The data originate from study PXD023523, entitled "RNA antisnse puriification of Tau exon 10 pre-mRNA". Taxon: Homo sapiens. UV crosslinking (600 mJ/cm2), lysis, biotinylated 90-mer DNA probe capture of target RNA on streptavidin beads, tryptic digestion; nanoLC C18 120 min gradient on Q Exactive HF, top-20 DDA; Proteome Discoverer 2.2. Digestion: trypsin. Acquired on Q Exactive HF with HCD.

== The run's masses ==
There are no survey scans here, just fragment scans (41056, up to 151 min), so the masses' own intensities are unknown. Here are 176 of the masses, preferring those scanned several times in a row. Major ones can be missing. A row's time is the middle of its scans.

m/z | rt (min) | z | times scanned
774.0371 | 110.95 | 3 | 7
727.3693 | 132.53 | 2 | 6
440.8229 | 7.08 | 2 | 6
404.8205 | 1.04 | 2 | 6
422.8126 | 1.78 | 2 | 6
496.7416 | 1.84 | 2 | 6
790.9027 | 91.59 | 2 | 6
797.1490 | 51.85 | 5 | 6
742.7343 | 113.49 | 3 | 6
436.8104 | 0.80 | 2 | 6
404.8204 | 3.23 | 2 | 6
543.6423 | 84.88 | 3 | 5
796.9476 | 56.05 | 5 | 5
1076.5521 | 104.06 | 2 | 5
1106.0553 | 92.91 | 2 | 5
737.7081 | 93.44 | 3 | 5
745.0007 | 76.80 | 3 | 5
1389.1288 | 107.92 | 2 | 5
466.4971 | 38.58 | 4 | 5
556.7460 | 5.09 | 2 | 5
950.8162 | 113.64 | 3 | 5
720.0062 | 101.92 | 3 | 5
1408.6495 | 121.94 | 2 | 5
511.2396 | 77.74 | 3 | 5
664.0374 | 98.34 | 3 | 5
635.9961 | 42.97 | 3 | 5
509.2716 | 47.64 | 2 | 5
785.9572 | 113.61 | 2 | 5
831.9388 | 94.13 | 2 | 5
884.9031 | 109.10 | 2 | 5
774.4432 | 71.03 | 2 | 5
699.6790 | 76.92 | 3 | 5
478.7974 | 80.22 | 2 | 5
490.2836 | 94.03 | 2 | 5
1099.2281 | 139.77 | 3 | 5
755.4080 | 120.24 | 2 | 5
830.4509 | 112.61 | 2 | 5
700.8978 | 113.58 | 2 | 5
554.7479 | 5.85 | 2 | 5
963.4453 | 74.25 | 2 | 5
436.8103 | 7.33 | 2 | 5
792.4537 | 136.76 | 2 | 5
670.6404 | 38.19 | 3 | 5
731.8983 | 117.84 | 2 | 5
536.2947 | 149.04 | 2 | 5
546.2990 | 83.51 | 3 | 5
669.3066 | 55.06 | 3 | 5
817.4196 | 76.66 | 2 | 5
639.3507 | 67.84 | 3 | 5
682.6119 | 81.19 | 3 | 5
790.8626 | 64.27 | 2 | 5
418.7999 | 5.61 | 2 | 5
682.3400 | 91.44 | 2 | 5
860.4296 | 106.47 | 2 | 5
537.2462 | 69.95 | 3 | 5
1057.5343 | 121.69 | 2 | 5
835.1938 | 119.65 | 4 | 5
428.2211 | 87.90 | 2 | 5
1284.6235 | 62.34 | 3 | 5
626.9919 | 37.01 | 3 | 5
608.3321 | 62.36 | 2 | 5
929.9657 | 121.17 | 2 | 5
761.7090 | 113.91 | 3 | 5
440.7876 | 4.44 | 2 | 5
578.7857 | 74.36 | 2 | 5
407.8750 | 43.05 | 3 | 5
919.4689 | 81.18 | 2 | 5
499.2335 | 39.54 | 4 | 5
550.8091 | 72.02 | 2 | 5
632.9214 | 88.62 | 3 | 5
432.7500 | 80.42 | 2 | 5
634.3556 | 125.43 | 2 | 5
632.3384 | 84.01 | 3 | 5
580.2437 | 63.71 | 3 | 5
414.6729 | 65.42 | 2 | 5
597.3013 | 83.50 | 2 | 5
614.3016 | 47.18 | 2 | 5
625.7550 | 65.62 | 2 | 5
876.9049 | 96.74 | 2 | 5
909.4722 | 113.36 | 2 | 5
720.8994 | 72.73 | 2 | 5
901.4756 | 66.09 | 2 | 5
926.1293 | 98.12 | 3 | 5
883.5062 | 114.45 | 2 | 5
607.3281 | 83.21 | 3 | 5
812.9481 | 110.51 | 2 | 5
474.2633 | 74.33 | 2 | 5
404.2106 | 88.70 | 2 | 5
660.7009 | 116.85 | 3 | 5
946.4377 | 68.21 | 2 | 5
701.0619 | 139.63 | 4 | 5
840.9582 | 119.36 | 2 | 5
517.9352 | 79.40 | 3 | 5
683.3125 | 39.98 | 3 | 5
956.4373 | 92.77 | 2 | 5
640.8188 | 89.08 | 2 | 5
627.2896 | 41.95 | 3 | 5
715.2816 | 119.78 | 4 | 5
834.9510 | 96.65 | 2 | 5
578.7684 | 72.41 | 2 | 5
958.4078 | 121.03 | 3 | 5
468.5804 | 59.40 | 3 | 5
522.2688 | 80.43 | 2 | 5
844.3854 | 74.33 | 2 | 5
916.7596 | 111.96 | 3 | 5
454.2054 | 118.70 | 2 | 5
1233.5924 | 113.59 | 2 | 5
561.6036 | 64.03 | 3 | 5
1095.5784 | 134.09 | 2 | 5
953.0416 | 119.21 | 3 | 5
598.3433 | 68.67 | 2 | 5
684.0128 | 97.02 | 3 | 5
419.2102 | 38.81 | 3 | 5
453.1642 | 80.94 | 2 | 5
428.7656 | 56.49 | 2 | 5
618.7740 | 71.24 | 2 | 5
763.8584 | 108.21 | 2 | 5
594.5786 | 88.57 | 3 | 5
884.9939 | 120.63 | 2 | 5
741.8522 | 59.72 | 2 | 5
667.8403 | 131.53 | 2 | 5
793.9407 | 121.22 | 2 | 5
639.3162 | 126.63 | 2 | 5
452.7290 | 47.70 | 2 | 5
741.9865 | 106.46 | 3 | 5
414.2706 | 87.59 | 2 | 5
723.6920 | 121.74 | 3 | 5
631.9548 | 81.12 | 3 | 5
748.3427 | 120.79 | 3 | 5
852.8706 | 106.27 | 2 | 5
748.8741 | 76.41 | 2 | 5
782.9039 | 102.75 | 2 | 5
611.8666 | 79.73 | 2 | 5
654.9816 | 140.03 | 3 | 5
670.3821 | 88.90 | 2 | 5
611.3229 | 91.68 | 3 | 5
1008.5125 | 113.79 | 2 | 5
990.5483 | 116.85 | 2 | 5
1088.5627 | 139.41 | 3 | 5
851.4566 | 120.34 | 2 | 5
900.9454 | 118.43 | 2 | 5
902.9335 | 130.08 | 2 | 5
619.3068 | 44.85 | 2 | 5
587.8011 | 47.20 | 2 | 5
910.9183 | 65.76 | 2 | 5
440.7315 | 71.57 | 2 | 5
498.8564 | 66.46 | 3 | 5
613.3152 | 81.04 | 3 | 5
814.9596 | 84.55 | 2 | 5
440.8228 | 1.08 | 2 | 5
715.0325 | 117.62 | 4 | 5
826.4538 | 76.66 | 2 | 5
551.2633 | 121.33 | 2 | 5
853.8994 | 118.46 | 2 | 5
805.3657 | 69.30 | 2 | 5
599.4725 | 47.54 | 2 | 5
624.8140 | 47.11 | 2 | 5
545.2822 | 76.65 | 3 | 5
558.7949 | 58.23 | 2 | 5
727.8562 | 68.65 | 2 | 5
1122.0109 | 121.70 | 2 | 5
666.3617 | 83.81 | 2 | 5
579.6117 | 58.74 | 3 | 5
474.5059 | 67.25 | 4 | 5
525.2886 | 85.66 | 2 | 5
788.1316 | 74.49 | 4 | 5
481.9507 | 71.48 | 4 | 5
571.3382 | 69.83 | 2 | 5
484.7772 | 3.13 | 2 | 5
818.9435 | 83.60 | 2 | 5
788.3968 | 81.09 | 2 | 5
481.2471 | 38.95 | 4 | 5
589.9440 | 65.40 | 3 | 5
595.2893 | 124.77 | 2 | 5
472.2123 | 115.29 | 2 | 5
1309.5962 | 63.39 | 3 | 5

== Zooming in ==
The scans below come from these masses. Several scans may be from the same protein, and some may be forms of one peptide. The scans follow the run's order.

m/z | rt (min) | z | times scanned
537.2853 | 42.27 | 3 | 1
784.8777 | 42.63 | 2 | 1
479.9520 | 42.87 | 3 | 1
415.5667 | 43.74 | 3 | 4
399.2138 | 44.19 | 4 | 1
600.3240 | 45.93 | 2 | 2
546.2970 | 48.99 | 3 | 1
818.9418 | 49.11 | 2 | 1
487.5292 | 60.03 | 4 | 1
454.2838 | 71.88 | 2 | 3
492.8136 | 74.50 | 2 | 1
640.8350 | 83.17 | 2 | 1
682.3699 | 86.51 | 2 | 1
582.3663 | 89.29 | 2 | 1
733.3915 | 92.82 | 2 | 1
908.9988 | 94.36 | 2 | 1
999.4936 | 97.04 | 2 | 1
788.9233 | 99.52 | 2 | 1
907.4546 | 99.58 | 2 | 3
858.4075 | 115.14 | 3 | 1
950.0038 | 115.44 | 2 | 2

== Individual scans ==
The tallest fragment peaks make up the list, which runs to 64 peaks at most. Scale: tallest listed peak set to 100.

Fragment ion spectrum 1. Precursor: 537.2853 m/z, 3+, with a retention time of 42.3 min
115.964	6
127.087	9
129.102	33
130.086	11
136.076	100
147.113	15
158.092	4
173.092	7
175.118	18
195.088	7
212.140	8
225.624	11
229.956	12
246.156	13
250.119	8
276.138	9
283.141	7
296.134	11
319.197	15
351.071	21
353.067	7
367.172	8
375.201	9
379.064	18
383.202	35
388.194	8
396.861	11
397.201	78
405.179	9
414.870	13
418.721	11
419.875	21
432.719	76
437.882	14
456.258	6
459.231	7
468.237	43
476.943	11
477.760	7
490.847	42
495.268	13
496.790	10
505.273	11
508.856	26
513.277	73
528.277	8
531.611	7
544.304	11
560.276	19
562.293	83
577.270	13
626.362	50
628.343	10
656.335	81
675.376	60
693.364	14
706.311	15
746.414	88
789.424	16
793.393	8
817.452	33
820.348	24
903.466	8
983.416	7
Peak identities: 175.118: y1, 505.273: y5, 562.293: y6, 675.376: y7, 746.414: y8, 817.452: y9, 477.760: y10++, 528.277: b4, 656.335: b5, 793.393: b6, 397.201: b6++, 432.719: b7++, 468.237: b8++, 158.092: y1-NH3, 388.194: b6-H2O++, 459.231: b8-H2O++, 628.343: a5, 531.611: prec-NH3+++, 173.092: internal TA
Possible peptides:
  ERELQHAALGGTATR (prob. 99%)
Probable second peptide in the scan: M[Oxidation]KETAENYLGHTAK, 3+, precursor 536.93. Ions: 147.113: y1, 276.138: b2, 319.197: y3, 405.179: b3, 456.258: y4, 513.277: y5, 626.362: y6, 706.311: b6, 789.424: y7, 820.348: b7, 903.466: y8, 983.416: b8

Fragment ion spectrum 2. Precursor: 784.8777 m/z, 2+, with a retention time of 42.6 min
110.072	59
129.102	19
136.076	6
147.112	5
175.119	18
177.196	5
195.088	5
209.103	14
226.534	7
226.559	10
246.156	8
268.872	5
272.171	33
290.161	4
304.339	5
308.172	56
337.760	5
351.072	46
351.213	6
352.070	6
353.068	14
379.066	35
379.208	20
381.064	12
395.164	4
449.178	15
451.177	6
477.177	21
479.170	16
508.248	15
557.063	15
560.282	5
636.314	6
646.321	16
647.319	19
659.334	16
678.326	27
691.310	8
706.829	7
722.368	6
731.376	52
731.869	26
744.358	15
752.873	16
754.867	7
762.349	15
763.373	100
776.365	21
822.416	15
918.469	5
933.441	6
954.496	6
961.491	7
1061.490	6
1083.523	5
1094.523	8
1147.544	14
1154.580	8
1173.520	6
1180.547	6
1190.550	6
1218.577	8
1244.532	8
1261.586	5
Peak identities: 175.119: y1, 272.171: y2, 647.319: y5, 762.349: y6, 933.441: y7, 1061.490: y8, 1190.550: y9, 1261.586: y10, 308.172: b3, 379.208: b4, 508.248: b5, 636.314: b6, 1173.520: y9-NH3, 691.310: y11-NH3++, 290.161: b3-H2O, 351.213: a4, 776.365: prec-NH3++, 395.164: internal GHAE, 110.072: imm H
Possible peptides:
  LGHAEQK[Carbamyl]DEM[Oxidation]VPR (prob. 90%)

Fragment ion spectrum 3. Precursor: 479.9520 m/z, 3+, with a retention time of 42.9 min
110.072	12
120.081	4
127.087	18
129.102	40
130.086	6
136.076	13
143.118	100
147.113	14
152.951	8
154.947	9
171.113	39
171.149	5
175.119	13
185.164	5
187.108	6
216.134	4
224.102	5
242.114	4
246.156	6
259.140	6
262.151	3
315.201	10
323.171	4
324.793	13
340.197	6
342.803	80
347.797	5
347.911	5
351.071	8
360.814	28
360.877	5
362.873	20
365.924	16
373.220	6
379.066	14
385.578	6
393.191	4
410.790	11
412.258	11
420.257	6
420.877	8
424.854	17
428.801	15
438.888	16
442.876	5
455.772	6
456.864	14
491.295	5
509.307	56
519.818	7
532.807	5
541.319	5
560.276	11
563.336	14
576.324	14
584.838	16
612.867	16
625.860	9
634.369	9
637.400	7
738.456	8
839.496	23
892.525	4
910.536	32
Peak identities: 147.113: y1, 315.201: y3, 412.258: y4, 509.307: y5, 637.400: y6, 738.456: y7, 839.496: y8, 420.257: y8++, 910.536: y9, 455.772: y9++, 541.319: y10++, 584.838: y11++, 634.369: y12++, 171.113: b2, 129.102: y1-H2O, 130.086: y1-NH3, 892.525: y9-H2O, 532.807: y10-NH3++, 576.324: y11-NH3++, 625.860: y12-NH3++, 143.118: a2, 187.108: internal VS, 259.140: internal SK[Carbamyl]
Possible peptides:
  AVVSK[Carbamyl]ATTKPPPAK (prob. 90%)

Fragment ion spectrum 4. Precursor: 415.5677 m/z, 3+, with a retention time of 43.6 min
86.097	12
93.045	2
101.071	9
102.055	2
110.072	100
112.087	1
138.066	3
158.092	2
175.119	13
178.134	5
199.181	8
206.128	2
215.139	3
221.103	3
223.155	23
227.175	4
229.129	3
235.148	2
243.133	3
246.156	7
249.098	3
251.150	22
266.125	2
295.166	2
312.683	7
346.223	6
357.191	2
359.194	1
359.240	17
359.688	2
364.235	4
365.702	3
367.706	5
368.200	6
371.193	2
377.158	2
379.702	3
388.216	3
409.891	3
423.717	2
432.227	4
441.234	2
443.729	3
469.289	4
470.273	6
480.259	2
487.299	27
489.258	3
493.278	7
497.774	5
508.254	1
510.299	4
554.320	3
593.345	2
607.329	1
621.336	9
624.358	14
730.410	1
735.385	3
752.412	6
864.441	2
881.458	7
Peak identities: 881.458: y7, 441.234: y7++, 497.774: y8++, 554.320: y9++, 251.150: b2, 364.235: b3, 864.441: y7-NH3, 432.227: y7-H2O++, 489.258: y8-NH3++, 346.223: b3-H2O, 223.155: a2, 409.891: prec-NH3+++, 199.181: internal LL-CO, 215.139: internal IT, 227.175: internal LL, 243.133: internal EL, 86.097: imm L/I, 102.055: imm E, 110.072: imm H
Possible peptides:
  HLLDELYITK (prob. 30%)
  TSEVVEIQALR (prob. 20%)
  something unlisted (prob. 50%)
The fragments do not clearly separate these candidates.

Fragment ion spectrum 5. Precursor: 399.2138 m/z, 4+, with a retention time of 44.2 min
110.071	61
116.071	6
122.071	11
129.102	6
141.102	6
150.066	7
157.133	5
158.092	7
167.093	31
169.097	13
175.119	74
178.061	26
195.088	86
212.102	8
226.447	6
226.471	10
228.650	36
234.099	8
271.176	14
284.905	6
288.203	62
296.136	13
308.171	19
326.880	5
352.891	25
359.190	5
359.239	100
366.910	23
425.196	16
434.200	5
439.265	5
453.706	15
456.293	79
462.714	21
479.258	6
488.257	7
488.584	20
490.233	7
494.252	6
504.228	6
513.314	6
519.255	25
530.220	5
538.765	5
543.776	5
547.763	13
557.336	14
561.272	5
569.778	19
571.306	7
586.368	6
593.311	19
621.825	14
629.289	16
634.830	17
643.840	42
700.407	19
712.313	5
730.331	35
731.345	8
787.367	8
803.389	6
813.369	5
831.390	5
Peak identities: 175.119: y1, 288.203: y2, 359.239: y3, 456.293: y4, 228.650: y4++, 569.778: b11++, 158.092: y1-NH3, 271.176: y2-NH3, 439.265: y4-NH3, 504.228: b10-H2O++, 296.136: a3, 141.102: internal PA-CO, 167.093: internal HG-CO, 169.097: internal PA, 195.088: internal HG, 308.171: internal HGL, 110.071: imm H
Possible peptides:
  GEHGLELASMIPALR (prob. 90%)

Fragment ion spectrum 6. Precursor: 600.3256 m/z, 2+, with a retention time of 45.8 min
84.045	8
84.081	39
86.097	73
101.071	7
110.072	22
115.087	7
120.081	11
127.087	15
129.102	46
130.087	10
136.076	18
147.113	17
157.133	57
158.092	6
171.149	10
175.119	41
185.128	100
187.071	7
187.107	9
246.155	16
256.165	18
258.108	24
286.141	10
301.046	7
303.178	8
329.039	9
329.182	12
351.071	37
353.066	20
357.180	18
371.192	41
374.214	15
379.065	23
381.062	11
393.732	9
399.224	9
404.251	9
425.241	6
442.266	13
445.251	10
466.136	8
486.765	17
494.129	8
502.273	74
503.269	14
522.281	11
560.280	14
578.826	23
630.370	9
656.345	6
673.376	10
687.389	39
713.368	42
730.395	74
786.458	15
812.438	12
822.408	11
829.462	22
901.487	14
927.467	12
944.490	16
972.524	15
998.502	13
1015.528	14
Peak identities: 175.119: y1, 303.178: y2, 374.214: y3, 445.251: y4, 502.273: y5, 673.376: y6, 730.395: y7, 829.462: y8, 944.490: y9, 1015.528: y10, 185.128: b2, 256.165: b3, 371.192: b4, 158.092: y1-NH3, 656.345: y6-NH3, 713.368: y7-NH3, 812.438: y8-NH3, 927.467: y9-NH3, 998.502: y10-NH3, 157.133: a2, 187.071: internal AD, 258.108: internal AAD, 286.141: internal ADV, 84.045: imm Q-NH3, 86.097: imm L/I, 101.071: imm Q
Possible peptides:
  LAADVGK[Carbamyl]GAAQR (prob. 90%)

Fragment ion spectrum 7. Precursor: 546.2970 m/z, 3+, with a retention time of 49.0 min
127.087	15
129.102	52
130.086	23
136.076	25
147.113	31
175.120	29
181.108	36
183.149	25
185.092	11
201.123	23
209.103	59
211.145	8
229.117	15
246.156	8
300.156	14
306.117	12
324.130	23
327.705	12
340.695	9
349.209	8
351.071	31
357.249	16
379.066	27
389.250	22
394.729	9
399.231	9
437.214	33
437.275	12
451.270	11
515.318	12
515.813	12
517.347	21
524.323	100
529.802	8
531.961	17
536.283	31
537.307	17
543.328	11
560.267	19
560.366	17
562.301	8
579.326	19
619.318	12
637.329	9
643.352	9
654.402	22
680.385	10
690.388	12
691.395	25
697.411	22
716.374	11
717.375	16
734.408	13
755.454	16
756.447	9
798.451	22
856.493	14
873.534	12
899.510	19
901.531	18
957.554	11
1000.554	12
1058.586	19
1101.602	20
Peak identities: 175.120: y1, 389.250: y3, 697.411: y5, 349.209: y5++, 798.451: y6, 899.510: y7, 1000.554: y8, 1101.602: y9, 209.103: b2, 324.130: b3, 437.214: b4, 536.283: b5, 637.329: b6, 543.328: y4-NH3, 680.385: y5-NH3, 340.695: y5-NH3++, 306.117: b3-H2O, 619.318: b6-H2O, 181.108: a2, 300.156: internal ADI
Possible peptides:
  HADIVTTTTHK[Carbamyl]TLR (prob. 80%)
  something unlisted (prob. 20%)

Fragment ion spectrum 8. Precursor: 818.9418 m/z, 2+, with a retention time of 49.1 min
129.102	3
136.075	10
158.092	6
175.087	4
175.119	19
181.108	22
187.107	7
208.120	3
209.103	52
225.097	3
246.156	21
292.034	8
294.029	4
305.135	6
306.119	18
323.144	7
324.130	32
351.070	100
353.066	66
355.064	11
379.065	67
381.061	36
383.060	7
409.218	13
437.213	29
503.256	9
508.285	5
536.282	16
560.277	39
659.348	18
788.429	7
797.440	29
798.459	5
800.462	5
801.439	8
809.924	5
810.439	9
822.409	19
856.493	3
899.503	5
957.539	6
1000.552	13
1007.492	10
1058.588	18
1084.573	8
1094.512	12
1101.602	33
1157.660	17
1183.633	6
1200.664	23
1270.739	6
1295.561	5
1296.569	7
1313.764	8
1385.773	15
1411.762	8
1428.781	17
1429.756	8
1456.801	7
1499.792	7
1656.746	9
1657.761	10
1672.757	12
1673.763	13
Peak identities: 175.119: y1, 798.459: y6, 899.503: y7, 1000.552: y8, 1101.602: y9, 1200.664: y10, 1313.764: y11, 1428.781: y12, 209.103: b2, 324.130: b3, 437.213: b4, 536.282: b5, 158.092: y1-NH3, 1084.573: y9-NH3, 1183.633: y10-NH3, 1411.762: y12-NH3, 306.119: b3-H2O, 181.108: a2, 409.218: a4, 508.285: a5
Possible peptides:
  HADIVTTTTHK[Carbamyl]TLR (prob. 85%)
  something unlisted (prob. 15%)

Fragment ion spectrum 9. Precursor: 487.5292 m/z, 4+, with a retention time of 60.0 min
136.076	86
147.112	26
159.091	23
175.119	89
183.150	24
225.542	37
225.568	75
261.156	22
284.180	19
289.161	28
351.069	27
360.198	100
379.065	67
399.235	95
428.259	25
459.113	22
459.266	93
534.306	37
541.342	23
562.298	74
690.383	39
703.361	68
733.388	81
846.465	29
Peak identities: none
Possible peptides: no peptide assigned

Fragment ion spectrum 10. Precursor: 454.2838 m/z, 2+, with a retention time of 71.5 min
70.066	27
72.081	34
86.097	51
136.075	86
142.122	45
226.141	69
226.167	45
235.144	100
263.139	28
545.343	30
Peak identities: 263.139: b2, 235.144: a2, 72.081: imm V, 86.097: imm L/I, 136.075: imm Y
Possible peptides:
  VYLKEKK (prob. 60%)
  something unlisted (prob. 40%)

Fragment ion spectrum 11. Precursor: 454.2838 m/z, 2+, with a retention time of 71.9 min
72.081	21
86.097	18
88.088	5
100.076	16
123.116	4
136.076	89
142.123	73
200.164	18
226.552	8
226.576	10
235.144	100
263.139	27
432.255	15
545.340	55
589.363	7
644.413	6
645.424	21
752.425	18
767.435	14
Peak identities: 645.424: y5, 263.139: b2, 235.144: a2, 72.081: imm V, 86.097: imm L/I, 136.076: imm Y
Possible peptides:
  VYLKEKK (prob. 60%)
  something unlisted (prob. 40%)

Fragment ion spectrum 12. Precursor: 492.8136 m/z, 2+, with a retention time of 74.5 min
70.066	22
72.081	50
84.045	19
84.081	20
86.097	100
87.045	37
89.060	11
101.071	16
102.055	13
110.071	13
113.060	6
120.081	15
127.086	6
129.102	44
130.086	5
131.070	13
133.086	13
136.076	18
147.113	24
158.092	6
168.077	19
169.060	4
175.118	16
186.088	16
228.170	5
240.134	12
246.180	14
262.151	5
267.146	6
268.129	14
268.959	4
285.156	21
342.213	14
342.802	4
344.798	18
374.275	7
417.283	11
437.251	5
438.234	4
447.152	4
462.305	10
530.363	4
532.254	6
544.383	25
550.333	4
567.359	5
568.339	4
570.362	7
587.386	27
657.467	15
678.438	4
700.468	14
Peak identities: 147.113: y1, 246.180: y2, 417.283: y3, 530.363: y4, 587.386: y5, 700.468: y6, 186.088: b2, 285.156: b3, 568.339: b6, 129.102: y1-H2O, 130.086: y1-NH3, 228.170: y2-H2O, 570.362: y5-NH3, 168.077: b2-H2O, 169.060: b2-NH3, 267.146: b3-H2O, 268.129: b3-NH3, 437.251: b5-H2O, 438.234: b5-NH3, 550.333: b6-H2O, 101.071: a1, 158.092: a2, 342.213: internal GIK[Carbamyl], 72.081: imm V, 84.045: imm Q-NH3, 84.081: imm K-NH3, 86.097: imm L/I
Possible peptides:
  QGVLGIK[Carbamyl]VK (prob. 90%)

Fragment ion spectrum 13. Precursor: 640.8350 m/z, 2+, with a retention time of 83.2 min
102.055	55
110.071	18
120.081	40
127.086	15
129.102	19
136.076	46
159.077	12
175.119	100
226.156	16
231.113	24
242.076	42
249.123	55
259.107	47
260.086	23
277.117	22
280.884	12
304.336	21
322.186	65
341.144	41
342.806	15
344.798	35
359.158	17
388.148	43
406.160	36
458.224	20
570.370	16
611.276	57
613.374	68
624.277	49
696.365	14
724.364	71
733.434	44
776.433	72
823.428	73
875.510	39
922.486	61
Peak identities: 175.119: y1, 613.374: y5, 776.433: y6, 875.510: y7, 277.117: b2, 406.160: b3, 259.107: b2-H2O, 388.148: b3-H2O, 102.055: a1, 249.123: a2, 120.081: imm F, 136.076: imm Y
Possible peptides:
  EFEVYGPIK[Carbamyl]R (prob. 85%)
  something unlisted (prob. 15%)

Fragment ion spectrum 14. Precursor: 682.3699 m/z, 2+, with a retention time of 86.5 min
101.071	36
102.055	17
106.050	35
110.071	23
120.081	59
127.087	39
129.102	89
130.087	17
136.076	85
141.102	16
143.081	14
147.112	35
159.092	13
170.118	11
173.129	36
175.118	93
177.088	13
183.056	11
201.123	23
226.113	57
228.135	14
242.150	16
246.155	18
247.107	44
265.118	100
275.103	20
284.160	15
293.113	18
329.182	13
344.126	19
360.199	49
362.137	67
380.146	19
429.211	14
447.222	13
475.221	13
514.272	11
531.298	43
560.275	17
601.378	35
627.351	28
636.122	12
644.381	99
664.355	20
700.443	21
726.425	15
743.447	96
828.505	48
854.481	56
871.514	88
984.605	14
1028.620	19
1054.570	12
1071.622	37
Peak identities: 175.118: y1, 246.155: y2, 360.199: y3, 531.298: y4, 644.381: y5, 743.447: y6, 871.514: y7, 1071.622: y9, 293.113: b2, 380.146: b3, 514.272: y4-NH3, 627.351: y5-NH3, 726.425: y6-NH3, 854.481: y7-NH3, 275.103: b2-H2O, 362.137: b3-H2O, 475.221: b4-H2O, 102.055: a1, 265.118: a2, 173.129: internal SL-CO, 201.123: internal SL, 228.135: internal QV, 242.150: internal LQ, 329.182: internal SLQ, 101.071: imm Q, 136.076: imm Y
Possible peptides:
  EYSLQVLK[Carbamyl]NAR (prob. 90%)

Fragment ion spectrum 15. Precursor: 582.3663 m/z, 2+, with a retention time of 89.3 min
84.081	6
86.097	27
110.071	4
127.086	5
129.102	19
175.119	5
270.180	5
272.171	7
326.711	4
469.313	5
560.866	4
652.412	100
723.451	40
Peak identities: 175.119: y1, 272.171: y2, 652.412: y6, 326.711: y6++, 86.097: imm L/I
Possible peptides:
  LELRVLAPPR (prob. 90%)

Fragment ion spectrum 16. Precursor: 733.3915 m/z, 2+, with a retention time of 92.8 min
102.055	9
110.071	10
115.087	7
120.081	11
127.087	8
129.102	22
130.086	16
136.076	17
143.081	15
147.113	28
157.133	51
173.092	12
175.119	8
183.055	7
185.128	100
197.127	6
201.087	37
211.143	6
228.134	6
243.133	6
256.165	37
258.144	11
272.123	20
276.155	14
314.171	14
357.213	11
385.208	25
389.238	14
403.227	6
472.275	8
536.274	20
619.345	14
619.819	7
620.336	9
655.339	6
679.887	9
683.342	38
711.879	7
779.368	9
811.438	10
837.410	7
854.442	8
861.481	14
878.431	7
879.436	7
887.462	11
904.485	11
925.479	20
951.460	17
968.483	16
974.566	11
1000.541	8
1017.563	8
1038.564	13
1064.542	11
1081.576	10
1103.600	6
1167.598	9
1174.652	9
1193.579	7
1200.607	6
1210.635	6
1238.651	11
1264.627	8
Peak identities: none
Possible peptides: no reliable match

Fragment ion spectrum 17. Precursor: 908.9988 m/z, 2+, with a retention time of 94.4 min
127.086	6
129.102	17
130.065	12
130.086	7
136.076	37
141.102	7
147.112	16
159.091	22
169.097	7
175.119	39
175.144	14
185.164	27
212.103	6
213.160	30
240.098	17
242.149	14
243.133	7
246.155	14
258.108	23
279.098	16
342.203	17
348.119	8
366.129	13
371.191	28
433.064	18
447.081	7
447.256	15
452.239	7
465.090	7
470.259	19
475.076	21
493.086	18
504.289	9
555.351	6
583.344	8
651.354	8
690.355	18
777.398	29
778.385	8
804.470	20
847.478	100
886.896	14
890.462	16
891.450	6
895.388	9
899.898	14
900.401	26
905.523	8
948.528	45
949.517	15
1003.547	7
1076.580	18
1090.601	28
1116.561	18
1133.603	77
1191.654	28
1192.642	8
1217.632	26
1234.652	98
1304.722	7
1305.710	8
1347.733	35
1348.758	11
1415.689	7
Peak identities: 175.119: y1, 246.155: y2, 504.289: y4, 651.354: y5, 847.478: y7, 948.528: y8, 1076.580: y9, 1133.603: y10, 1234.652: y11, 1347.733: y12, 213.160: b2, 342.203: b3, 470.259: b4, 583.344: b5, 1217.632: y11-NH3, 185.164: a2, 555.351: a5, 240.098: internal EQ-H2O, 242.149: internal QL, 243.133: internal LE, 258.108: internal EQ, 371.191: internal LEQ
Possible peptides:
  VLEQLTGQTPVFSK[Carbamyl]AR (prob. 90%)

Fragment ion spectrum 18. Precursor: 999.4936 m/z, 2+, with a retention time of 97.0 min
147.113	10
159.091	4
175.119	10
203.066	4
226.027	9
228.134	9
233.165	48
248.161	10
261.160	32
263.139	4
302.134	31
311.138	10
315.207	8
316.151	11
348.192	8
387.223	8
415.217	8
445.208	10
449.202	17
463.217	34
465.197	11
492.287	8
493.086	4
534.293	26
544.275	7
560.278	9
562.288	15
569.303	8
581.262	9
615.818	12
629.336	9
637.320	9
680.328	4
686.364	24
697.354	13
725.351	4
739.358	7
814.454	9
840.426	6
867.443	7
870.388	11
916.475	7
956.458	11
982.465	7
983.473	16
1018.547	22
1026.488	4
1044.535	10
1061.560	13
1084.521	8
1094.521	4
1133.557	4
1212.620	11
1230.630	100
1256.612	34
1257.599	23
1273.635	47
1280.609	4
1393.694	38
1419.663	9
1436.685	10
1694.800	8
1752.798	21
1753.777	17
Peak identities: none
Possible peptides: unassigned

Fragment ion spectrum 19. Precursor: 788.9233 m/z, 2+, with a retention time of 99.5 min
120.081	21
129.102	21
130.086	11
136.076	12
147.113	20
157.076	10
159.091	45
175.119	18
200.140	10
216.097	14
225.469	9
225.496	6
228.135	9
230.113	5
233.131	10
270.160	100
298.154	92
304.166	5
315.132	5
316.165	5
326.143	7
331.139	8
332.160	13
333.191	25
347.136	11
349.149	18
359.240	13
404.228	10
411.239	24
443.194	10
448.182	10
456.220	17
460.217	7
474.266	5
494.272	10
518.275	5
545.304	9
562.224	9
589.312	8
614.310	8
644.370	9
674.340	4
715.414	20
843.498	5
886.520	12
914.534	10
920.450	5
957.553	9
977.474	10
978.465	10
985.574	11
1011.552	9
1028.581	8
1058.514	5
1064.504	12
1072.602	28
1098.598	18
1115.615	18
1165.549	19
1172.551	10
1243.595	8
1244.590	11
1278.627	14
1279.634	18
Peak identities: 175.119: y1, 359.240: y3, 474.266: y4, 545.304: y5, 644.370: y6, 715.414: y7, 886.520: y8, 957.553: y9, 1028.581: y10, 1115.615: y11, 349.149: b3, 1011.552: y10-NH3, 1098.598: y11-NH3, 331.139: b3-H2O, 230.113: internal SAA, 120.081: imm F
Possible peptides:
  FSNISAAK[Carbamyl]AVADAIR (prob. 85%)
  something unlisted (prob. 15%)

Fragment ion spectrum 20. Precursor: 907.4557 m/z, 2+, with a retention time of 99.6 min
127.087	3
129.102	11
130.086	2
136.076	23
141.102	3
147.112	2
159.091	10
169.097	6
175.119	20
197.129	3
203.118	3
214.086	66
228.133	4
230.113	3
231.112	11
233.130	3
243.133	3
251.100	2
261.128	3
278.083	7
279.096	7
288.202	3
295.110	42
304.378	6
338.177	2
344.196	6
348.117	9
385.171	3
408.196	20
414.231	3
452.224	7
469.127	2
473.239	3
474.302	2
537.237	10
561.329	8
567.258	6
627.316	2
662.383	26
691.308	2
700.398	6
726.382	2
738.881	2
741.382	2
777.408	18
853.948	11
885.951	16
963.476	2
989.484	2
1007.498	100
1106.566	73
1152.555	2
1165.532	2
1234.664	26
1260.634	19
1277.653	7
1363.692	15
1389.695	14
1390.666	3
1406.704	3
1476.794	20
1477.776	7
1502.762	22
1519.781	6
Peak identities: 175.119: y1, 288.202: y2, 474.302: y4, 561.329: y5, 662.383: y6, 777.408: y7, 1007.498: y9, 1106.566: y10, 1277.653: y11, 1406.704: y12, 1519.781: y13, 295.110: b2, 408.196: b3, 537.237: b4, 989.484: y9-H2O, 1260.634: y11-NH3, 1389.695: y12-NH3, 1502.762: y13-NH3, 231.112: b2-CH4SO, 344.196: b3-CH4SO, 473.239: b4-CH4SO, 691.308: b5-NH3, 233.130: internal M[Oxidation]L-CO, 243.133: internal LE, 261.128: internal M[Oxidation]L, 414.231: internal LEK[Carbamyl]
Possible peptides:
  FM[Oxidation]LEK[Carbamyl]VTEDTSSVLR (prob. 90%)

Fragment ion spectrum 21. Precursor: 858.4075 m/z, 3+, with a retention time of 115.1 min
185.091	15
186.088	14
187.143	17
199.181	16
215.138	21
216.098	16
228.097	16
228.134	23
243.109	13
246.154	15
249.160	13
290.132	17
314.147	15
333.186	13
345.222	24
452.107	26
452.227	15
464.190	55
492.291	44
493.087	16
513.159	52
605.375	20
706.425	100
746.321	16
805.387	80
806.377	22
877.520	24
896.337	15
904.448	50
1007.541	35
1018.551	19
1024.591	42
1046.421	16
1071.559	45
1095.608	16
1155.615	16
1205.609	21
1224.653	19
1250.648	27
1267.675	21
Peak identities: 246.154: y2, 345.222: y3, 492.291: y4, 605.375: y5, 706.425: y6, 877.520: y7, 1024.591: y8, 1267.675: y11, 896.337: b7, 1250.648: y11-NH3, 290.132: a2, 314.147: internal NAQ, 464.190: internal DPHN
Possible peptides:
  MWDPHNDPNAQGDAFK[Carbamyl]TLFVAR (prob. 40%)
  something unlisted (prob. 60%)

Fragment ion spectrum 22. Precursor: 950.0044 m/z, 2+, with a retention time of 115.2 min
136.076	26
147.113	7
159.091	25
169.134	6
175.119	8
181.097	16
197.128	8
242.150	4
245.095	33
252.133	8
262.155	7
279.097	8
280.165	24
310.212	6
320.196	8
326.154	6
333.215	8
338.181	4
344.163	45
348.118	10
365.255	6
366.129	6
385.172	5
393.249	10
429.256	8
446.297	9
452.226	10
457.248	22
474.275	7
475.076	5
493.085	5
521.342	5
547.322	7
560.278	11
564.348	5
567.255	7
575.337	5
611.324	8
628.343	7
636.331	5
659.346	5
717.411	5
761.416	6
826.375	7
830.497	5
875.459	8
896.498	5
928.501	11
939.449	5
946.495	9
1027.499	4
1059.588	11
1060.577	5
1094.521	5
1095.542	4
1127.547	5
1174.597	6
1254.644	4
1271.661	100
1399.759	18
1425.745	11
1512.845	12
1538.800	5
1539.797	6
Peak identities: 147.113: y1, 333.215: y3, 446.297: y4, 575.337: y5, 761.416: y6, 875.459: y7, 946.495: y8, 1059.588: y9, 1174.597: y10, 1271.661: y11, 636.331: y11++, 245.095: b2, 344.163: b3, 457.248: b4, 628.343: b5, 1254.644: y11-NH3, 1425.745: y12-NH3, 1538.800: y13-NH3, 181.097: b2-CH4SO, 280.165: b3-CH4SO, 326.154: b3-H2O, 393.249: b4-CH4SO, 564.348: b5-CH4SO, 611.324: b5-NH3, 429.256: a4, 169.134: internal PV-CO, 197.128: internal PV, 310.212: internal PVI, 159.091: imm W, 1539.797: y13-NH3 iso1
Possible peptides:
  M[Oxidation]PVIK[Carbamyl]PDIANWELSVK (prob. 85%)
  something unlisted (prob. 15%)

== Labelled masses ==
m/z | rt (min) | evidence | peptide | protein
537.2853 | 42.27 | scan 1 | ERELQHAALGGTATR | SCAMP3
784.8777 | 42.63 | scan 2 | LGHAEQK[Carbamyl]DEM[Oxidation]VPR | RCC2
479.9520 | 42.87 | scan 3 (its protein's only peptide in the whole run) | AVVSK[Carbamyl]ATTKPPPAK | NOLC1 (rests on one peptide)
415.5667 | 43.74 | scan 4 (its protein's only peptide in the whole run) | HLLDELYITK (only a guess) | DDHD1, if the peptide is right (rests on one peptide)
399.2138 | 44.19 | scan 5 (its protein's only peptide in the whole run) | GEHGLELASMIPALR | ATR (rests on one peptide)
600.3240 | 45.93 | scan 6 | LAADVGK[Carbamyl]GAAQR | SLC25A4
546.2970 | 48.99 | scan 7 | HADIVTTTTHK[Carbamyl]TLR (uncertain) | SHMT2, if the peptide is right
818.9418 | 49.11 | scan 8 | HADIVTTTTHK[Carbamyl]TLR | SHMT2
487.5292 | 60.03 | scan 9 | unknown | -
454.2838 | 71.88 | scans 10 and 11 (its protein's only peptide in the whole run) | VYLKEKK (uncertain) | IFNW1, if the peptide is right (rests on one peptide)
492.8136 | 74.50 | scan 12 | QGVLGIK[Carbamyl]VK | RPS3
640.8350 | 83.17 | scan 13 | EFEVYGPIK[Carbamyl]R | SNRNP70
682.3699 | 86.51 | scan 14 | EYSLQVLK[Carbamyl]NAR | SHMT2
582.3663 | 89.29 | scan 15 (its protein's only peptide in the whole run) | LELRVLAPPR | PLTP (rests on one peptide)
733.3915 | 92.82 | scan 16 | unknown | -
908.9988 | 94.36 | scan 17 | VLEQLTGQTPVFSK[Carbamyl]AR | RPL11
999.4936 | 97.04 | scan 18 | unknown | -
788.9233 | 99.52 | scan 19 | FSNISAAK[Carbamyl]AVADAIR | CCT4
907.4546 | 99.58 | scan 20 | FM[Oxidation]LEK[Carbamyl]VTEDTSSVLR | PCCA
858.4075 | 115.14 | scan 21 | MWDPHNDPNAQGDAFK[Carbamyl]TLFVAR (only a guess) | SNRNP70, if the peptide is right
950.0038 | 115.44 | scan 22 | M[Oxidation]PVIK[Carbamyl]PDIANWELSVK | PCCA

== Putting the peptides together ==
- Scans 8 and 14: 2 peptides of Serine hydroxymethyltransferase, mitochondrial (SHMT2, P34897). These scans cover residues 270-283 and 349-359 of its 504 residues. Scan 7 may belong here too.
- Scans 20 and 22: 2 peptides of Propionyl-CoA carboxylase alpha chain, mitochondrial (PCCA, P05165). These scans cover residues 549-564 and 649-663 of its 728 residues.